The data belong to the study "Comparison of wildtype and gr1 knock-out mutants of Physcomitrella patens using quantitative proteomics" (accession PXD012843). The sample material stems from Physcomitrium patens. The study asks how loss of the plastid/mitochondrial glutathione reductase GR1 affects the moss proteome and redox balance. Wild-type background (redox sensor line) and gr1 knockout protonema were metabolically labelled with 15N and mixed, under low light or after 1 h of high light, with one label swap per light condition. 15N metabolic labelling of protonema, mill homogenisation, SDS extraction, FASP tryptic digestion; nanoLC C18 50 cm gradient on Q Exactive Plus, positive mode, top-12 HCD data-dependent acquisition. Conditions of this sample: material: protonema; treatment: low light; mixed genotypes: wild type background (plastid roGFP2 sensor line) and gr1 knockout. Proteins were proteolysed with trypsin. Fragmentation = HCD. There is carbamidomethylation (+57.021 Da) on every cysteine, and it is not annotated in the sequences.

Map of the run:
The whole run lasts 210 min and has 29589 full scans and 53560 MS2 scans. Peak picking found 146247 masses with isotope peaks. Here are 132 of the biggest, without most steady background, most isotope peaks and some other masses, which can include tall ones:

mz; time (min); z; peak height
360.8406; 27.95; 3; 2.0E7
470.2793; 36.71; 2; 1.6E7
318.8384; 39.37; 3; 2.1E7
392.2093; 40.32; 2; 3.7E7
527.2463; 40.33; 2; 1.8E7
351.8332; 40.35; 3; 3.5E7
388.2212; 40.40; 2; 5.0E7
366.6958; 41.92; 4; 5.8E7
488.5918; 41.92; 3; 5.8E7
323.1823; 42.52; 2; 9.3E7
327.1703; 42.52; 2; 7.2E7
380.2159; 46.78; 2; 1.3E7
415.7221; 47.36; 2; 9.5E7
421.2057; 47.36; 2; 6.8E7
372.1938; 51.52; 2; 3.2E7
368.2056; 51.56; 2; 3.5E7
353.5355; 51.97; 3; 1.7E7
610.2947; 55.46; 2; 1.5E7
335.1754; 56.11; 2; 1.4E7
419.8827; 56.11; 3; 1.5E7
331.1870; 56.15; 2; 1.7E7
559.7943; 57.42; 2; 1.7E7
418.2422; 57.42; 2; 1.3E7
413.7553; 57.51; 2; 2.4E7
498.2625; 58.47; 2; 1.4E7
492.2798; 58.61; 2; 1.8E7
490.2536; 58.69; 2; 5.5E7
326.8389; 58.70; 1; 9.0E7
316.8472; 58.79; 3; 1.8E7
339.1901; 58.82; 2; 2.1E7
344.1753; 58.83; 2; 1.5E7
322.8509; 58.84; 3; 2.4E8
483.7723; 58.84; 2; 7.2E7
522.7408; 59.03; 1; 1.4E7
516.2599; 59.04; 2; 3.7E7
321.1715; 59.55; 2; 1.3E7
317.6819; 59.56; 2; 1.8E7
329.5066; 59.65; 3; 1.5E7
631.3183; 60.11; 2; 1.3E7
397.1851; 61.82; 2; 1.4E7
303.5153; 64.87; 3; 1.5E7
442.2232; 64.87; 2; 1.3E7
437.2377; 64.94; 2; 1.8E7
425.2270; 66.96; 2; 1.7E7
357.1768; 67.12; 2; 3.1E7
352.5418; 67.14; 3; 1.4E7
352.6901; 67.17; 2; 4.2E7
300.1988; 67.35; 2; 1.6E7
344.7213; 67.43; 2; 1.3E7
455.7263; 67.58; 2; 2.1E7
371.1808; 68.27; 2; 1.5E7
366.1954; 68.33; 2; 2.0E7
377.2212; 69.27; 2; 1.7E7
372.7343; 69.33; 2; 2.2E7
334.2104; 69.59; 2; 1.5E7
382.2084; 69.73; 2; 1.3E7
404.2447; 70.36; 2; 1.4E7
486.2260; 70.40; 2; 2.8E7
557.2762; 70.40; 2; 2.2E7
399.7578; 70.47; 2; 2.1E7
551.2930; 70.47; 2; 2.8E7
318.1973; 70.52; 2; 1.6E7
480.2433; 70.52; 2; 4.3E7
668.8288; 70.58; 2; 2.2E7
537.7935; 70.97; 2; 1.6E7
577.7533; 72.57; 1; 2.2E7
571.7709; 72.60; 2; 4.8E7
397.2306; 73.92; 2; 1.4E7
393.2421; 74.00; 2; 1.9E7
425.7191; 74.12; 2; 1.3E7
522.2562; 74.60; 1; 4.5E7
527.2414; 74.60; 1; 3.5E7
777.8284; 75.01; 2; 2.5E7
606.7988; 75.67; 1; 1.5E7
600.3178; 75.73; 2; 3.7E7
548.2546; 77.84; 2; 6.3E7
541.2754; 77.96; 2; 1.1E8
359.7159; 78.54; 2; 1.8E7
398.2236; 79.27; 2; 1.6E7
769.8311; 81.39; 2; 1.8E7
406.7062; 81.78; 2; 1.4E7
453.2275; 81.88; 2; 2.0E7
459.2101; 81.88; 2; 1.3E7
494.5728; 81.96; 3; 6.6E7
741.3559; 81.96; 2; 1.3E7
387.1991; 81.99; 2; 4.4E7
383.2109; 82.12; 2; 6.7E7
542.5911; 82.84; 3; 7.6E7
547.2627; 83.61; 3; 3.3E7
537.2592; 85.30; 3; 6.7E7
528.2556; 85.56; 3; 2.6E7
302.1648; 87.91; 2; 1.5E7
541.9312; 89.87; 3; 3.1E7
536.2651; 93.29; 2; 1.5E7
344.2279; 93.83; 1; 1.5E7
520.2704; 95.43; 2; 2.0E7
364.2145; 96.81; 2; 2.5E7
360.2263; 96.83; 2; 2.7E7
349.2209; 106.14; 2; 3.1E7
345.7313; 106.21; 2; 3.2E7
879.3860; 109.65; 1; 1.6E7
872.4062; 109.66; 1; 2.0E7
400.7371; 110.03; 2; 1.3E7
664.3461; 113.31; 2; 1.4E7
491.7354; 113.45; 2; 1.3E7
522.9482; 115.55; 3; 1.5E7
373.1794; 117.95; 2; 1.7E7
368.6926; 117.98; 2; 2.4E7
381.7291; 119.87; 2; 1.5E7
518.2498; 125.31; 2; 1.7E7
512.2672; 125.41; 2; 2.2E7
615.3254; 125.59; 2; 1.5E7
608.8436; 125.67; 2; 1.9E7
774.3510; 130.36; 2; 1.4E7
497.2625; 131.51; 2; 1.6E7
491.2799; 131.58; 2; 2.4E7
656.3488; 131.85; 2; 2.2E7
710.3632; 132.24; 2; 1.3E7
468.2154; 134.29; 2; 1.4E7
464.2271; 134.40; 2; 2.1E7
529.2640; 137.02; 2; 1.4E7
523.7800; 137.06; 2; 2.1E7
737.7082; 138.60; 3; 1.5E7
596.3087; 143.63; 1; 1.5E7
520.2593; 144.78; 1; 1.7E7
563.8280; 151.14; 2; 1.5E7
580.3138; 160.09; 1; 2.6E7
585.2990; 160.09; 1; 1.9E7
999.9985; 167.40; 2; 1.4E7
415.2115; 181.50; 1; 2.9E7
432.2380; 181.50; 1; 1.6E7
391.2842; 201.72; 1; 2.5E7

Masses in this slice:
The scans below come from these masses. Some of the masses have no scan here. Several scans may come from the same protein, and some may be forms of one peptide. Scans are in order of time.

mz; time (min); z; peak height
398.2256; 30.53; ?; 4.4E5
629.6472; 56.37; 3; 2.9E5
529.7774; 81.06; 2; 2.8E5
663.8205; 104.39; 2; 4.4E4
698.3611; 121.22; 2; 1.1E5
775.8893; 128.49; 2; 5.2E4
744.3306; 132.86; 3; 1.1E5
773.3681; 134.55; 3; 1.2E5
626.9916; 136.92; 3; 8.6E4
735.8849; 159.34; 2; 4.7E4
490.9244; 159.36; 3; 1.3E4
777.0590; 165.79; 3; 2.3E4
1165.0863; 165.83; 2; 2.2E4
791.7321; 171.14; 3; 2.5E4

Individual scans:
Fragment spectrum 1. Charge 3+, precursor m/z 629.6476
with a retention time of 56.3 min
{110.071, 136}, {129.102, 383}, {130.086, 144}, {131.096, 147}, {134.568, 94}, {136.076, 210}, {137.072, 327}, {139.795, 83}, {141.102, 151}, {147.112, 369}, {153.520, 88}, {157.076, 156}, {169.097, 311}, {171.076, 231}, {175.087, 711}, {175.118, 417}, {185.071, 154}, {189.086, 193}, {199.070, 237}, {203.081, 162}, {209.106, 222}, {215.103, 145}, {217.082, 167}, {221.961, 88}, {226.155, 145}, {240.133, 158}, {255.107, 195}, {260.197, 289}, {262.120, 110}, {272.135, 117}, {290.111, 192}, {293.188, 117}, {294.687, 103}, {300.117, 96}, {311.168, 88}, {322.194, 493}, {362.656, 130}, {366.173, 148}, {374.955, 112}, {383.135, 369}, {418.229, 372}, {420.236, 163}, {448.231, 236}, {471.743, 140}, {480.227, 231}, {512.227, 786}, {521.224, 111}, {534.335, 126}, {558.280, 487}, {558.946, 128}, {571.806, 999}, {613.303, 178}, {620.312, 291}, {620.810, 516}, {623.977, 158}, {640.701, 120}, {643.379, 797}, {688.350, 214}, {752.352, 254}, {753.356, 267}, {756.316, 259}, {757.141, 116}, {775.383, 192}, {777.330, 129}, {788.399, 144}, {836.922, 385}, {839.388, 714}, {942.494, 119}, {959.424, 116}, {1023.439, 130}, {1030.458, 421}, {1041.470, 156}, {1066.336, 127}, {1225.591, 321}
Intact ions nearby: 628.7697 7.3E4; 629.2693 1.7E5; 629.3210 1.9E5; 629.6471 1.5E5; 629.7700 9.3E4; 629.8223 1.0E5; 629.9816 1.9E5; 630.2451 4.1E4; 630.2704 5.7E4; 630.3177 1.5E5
Assignment: [+42.0106]-ATPAAAHPGEPSDPKPSSK
Match probability: 0.90
Peaks accounted for:
- 110.071: H immonium
- 129.102: y1-H2O
- 130.086: y1-NH3
- 147.112: y1
- 215.103: b2
- 240.133: int PAA
- 300.117: int PSD
- 322.194: y6++
- 418.229: y4
- 448.231: int PAAAH
- 471.743: y9++
- 558.280: y17+++
- 613.303: y12++
- 623.977: p-NH3+++
- 643.379: y6
- 775.383: b16-NH3++
- 788.399: y16++
- 836.922: y17++
- 942.494: y9
- 1225.591: y12

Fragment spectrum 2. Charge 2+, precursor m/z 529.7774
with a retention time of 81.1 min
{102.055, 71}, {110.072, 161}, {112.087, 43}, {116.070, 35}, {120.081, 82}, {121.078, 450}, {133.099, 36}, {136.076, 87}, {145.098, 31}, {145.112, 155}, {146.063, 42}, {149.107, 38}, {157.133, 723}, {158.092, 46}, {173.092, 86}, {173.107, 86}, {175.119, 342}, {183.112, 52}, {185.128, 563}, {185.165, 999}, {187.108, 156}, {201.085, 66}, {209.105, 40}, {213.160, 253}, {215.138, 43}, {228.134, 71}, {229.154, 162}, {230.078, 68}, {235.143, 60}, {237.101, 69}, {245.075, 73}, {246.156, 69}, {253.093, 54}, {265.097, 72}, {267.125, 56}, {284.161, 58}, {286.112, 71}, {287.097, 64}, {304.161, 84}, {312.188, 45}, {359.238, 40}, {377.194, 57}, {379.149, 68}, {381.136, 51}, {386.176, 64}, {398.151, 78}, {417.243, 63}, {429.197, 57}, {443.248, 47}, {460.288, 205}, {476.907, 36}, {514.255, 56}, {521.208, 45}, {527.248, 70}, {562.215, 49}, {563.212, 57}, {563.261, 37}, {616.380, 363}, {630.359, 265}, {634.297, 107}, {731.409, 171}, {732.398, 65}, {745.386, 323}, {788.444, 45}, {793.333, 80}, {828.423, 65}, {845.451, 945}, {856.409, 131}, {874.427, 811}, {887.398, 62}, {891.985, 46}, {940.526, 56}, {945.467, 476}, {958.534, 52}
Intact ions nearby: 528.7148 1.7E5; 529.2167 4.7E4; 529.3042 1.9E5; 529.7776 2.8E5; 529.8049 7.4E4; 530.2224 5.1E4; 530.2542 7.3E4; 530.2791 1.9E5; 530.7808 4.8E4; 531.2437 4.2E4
Assignment: LAEDVNLER
Match probability: 0.99
Peaks accounted for:
- 102.055: E immonium
- 112.087: R-NH3 immonium
- 157.133: a2
- 158.092: y1-NH3
- 175.119: y1
- 185.128: b2
- 304.161: y2
- 417.243: y3
- 429.197: b4
- 514.255: y4-NH3
- 630.359: y5
- 745.386: y6
- 856.409: y7-H2O
- 874.427: y7
- 945.467: y8

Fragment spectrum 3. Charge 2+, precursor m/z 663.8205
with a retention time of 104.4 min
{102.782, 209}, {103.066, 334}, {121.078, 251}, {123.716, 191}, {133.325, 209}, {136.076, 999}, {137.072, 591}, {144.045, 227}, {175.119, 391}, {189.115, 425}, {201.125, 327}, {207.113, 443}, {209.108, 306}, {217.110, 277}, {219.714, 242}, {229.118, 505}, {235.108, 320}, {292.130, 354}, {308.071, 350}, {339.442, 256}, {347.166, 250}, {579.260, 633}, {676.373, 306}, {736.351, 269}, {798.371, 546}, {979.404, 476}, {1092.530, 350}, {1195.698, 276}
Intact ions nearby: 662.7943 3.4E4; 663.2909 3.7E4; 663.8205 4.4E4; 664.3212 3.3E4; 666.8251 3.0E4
Assignment: YAGTEEGPFLSR
Match probability: 0.60
Peaks accounted for:
- 136.076: Y immonium
- 175.119: y1
- 207.113: a2
- 235.108: b2
- 292.130: b3
- 676.373: y6
- 1092.530: y10

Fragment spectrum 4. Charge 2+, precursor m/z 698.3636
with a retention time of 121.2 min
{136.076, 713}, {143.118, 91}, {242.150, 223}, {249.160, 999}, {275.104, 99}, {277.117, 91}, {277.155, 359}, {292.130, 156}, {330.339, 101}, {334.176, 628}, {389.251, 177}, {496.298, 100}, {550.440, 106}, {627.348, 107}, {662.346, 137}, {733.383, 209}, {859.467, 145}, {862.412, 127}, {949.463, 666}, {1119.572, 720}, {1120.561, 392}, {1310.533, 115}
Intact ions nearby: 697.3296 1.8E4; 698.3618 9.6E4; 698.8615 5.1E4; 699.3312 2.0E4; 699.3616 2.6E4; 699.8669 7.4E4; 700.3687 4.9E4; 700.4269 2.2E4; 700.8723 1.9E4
Assignment: YIGLSEASADTIR
Match probability: 0.90
Competing matches: YLGLSEASASEIR (0.05)
The fragments do not clearly separate these candidates.
Peaks accounted for, taking the likeliest candidate:
- 136.076: Y immonium
- 249.160: a2
- 277.155: b2
- 334.176: b3
- 389.251: y3
- 662.346: y6
- 733.383: y7
- 949.463: y9
- 1119.572: y11

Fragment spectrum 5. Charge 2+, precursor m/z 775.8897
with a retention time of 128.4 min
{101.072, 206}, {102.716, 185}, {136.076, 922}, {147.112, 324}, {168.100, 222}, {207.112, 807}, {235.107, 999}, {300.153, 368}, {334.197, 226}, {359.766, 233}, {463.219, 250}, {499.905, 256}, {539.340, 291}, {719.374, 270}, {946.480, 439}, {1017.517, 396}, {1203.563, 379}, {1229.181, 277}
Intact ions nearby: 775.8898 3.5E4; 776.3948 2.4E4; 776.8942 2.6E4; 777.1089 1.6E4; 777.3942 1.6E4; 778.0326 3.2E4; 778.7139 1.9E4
Assignment: AYLDAAVQDEISQK
Match probability: 0.90
Peaks accounted for:
- 101.072: Q immonium
- 136.076: Y immonium
- 147.112: y1
- 207.112: a2
- 235.107: b2
- 300.153: int LDA
- 463.219: b4
- 946.480: y8
- 1017.517: y9

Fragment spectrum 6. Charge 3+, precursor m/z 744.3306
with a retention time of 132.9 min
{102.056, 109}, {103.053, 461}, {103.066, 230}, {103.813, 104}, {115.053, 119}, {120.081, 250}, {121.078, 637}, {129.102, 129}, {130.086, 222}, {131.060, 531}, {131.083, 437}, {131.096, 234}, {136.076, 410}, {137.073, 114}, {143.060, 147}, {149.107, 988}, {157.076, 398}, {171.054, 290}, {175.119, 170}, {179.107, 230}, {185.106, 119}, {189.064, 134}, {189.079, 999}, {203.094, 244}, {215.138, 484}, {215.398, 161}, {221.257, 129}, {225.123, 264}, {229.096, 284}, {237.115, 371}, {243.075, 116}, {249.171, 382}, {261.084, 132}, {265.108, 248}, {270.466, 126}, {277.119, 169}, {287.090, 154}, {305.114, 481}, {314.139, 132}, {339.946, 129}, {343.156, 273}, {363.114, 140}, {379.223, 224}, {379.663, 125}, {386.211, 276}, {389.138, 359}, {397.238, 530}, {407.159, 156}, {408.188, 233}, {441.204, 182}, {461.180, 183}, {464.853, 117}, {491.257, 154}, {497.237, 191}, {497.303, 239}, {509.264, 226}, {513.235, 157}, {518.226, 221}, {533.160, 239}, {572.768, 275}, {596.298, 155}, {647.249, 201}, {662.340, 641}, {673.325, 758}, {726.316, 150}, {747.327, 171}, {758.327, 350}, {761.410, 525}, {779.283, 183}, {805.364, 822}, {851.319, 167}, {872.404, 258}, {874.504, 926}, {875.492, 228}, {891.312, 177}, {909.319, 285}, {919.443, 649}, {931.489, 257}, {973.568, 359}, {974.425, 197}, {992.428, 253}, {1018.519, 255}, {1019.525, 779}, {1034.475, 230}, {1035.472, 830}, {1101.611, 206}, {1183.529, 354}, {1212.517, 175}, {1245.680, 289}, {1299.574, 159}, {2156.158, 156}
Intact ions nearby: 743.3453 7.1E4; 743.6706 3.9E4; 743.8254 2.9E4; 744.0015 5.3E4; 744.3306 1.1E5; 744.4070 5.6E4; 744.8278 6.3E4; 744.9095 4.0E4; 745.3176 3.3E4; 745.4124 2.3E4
Assignment: none found

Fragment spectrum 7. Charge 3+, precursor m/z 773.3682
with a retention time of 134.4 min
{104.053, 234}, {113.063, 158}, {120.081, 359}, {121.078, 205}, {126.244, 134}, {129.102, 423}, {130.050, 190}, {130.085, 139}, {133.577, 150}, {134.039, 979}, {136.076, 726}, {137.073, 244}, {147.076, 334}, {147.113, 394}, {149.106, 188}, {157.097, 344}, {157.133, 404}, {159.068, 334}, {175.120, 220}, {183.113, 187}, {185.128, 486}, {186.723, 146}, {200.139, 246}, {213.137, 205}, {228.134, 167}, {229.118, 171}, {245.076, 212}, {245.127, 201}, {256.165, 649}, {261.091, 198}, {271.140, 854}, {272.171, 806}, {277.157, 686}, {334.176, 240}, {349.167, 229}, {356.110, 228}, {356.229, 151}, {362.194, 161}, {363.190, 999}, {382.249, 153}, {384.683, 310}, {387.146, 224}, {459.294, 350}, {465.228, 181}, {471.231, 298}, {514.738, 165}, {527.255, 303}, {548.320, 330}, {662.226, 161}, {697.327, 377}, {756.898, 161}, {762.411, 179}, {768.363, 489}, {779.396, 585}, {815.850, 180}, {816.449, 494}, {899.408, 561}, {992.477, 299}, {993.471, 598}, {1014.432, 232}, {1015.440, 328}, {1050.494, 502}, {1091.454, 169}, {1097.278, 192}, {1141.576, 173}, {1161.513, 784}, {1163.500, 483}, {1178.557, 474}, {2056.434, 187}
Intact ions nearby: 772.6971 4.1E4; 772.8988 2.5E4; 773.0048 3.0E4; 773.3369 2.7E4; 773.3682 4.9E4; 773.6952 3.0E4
Assignment: RAENPEAMEEDEVEEVAQIK as its M+2 isotope
Match probability: 0.90
Peaks accounted for:
- 104.053: M immonium
- 129.102: y1-H2O
- 130.085: y1-NH3
- 147.113: y1
- 349.167: b6++
- 384.683: b7++
- 459.294: y4
- 471.231: b4
- 697.327: b6
- 768.363: b7
- 816.449: y7
- 899.408: b8
- 1141.576: y10-H2O

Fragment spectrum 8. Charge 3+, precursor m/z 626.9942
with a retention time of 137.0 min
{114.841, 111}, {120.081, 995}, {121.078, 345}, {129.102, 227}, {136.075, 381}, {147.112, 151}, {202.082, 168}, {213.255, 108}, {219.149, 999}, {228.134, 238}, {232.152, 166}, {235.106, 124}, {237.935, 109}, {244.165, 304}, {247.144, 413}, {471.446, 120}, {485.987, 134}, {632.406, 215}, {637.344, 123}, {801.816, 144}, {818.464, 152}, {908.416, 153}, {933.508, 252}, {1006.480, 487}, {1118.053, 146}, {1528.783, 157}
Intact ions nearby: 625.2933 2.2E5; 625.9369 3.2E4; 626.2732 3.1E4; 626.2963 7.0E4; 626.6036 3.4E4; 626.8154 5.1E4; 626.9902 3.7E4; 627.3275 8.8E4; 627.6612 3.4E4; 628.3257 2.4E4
Assignment: INSSGFGPSVDADIFKPK
Match probability: 0.90
Peaks accounted for:
- 120.081: F immonium
- 129.102: y1-H2O
- 147.112: y1
- 228.134: b2
- 244.165: y2
- 632.406: y5
- 637.344: y12++
- 818.464: y7
- 933.508: y8

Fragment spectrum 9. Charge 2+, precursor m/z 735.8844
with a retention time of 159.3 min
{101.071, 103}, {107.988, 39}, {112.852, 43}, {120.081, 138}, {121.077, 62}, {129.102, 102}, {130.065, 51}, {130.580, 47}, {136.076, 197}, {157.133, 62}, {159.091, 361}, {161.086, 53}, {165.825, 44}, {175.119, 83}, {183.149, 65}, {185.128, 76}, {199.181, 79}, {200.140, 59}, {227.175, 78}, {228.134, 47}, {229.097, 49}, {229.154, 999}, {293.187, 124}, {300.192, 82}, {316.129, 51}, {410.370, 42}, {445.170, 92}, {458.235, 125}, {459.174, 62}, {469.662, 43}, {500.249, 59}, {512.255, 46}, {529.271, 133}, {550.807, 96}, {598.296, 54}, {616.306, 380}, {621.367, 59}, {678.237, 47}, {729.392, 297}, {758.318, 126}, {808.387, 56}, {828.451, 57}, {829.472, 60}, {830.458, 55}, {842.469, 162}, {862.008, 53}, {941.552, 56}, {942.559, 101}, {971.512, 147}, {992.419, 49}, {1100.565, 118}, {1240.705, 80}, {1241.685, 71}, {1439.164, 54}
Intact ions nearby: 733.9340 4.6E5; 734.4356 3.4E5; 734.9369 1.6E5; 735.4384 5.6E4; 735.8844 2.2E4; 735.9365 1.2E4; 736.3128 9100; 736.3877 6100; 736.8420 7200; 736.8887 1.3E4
Assignment: LAWEEILSAPGER
Match probability: 0.99
Peaks accounted for:
- 157.133: a2
- 159.091: W immonium
- 175.119: y1
- 185.128: b2
- 445.170: int WEE
- 458.235: y4
- 500.249: b4
- 512.255: y5-NH3
- 529.271: y5
- 598.296: y6-H2O
- 616.306: y6
- 729.392: y7
- 842.469: y8
- 971.512: y9
- 1100.565: y10

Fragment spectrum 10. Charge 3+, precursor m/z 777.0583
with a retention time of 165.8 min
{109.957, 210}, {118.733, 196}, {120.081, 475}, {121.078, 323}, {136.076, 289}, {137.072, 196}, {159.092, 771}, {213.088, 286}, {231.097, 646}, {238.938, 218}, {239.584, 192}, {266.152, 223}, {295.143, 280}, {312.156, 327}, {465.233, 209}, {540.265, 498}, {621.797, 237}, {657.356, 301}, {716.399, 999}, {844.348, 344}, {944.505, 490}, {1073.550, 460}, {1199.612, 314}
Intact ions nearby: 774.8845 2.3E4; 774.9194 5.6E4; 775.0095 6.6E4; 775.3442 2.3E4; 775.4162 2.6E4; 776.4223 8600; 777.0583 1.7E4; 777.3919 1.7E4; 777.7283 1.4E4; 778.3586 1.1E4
Assignment: ETVVEVPNTTWEDIGGLENVK
Match probability: 0.90
Peaks accounted for:
- 159.092: W immonium
- 213.088: b2-H2O
- 231.097: b2
- 312.156: b3-H2O
- 540.265: b5-H2O
- 621.797: y11-NH3++
- 657.356: b6
- 716.399: y7
- 944.505: y9
- 1073.550: y10

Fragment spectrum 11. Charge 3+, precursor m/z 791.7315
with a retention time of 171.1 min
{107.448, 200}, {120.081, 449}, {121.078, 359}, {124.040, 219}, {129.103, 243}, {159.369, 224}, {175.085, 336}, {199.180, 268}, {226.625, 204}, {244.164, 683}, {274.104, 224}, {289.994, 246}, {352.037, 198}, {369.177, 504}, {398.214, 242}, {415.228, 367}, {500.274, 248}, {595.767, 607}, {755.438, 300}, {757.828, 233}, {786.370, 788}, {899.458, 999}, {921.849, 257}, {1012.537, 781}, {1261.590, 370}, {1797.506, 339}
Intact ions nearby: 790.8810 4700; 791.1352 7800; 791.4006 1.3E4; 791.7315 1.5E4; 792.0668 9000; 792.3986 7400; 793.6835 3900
Assignment: N[+0.9840]GTIIQFDDNAAVIINQEGNPK as its M+1 isotope
Match probability: 0.90
Peaks accounted for:
- 120.081: F immonium
- 129.103: y1-H2O
- 244.164: y2
- 274.104: b3
- 369.177: b4-H2O
- 415.228: y4
- 500.274: b5
- 786.370: y7
- 899.458: y8
- 1012.537: y9

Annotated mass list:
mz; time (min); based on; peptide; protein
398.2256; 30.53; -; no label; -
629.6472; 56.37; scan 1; [+42.0106]-ATPAAAHPGEPSDPKPSSK; Uncharacterized protein (A9TRB0)
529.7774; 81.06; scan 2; LAEDVNLER; Uncharacterized protein (A9TRB0)
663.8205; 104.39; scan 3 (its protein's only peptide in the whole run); YAGTEEGPFLSR (uncertain); Plastid lipid-associated protein/fibrillin conserved domain-containing protein (A0A7I4C2J4), if the peptide is right (rests on one peptide)
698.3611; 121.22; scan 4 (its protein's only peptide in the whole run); YIGLSEASADTIR; NADP-dependent oxidoreductase domain-containing protein (A9TSS9) (rests on one peptide)
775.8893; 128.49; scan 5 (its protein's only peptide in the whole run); AYLDAAVQDEISQK; W2 domain-containing protein (A0A2K1KKD7) (rests on one peptide)
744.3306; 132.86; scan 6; no label; -
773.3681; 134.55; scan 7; RAENPEAMEEDEVEEVAQIK as its M+2 isotope; Uncharacterized protein (A9TRB0)
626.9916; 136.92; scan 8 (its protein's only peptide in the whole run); INSSGFGPSVDADIFKPK; Coatomer subunit delta (A0A7I4ELF0) (rests on one peptide)
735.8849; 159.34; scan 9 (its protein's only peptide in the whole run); LAWEEILSAPGER; Phosphoglycerate mutase-like protein (A0A7I4AM57) (rests on one peptide)
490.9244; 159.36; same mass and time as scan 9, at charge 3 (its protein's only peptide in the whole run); LAWEEILSAPGER; Phosphoglycerate mutase-like protein (A0A7I4AM57) (rests on one peptide)
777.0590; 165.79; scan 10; ETVVEVPNTTWEDIGGLENVK; Uncharacterized protein (A9TRB0)
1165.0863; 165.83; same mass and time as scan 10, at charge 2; ETVVEVPNTTWEDIGGLENVK; Uncharacterized protein (A9TRB0)
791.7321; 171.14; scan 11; N[+0.9840]GTIIQFDDNAAVIINQEGNPK as its M+1 isotope; rpl14

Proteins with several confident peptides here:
- Scans 1, 2, 7 and 10: 4 peptides of Uncharacterized protein (LOC112279895, A9TRB0). These scans cover residues 2-20, 400-408, 476-496 and 723-742 of its 815 residues.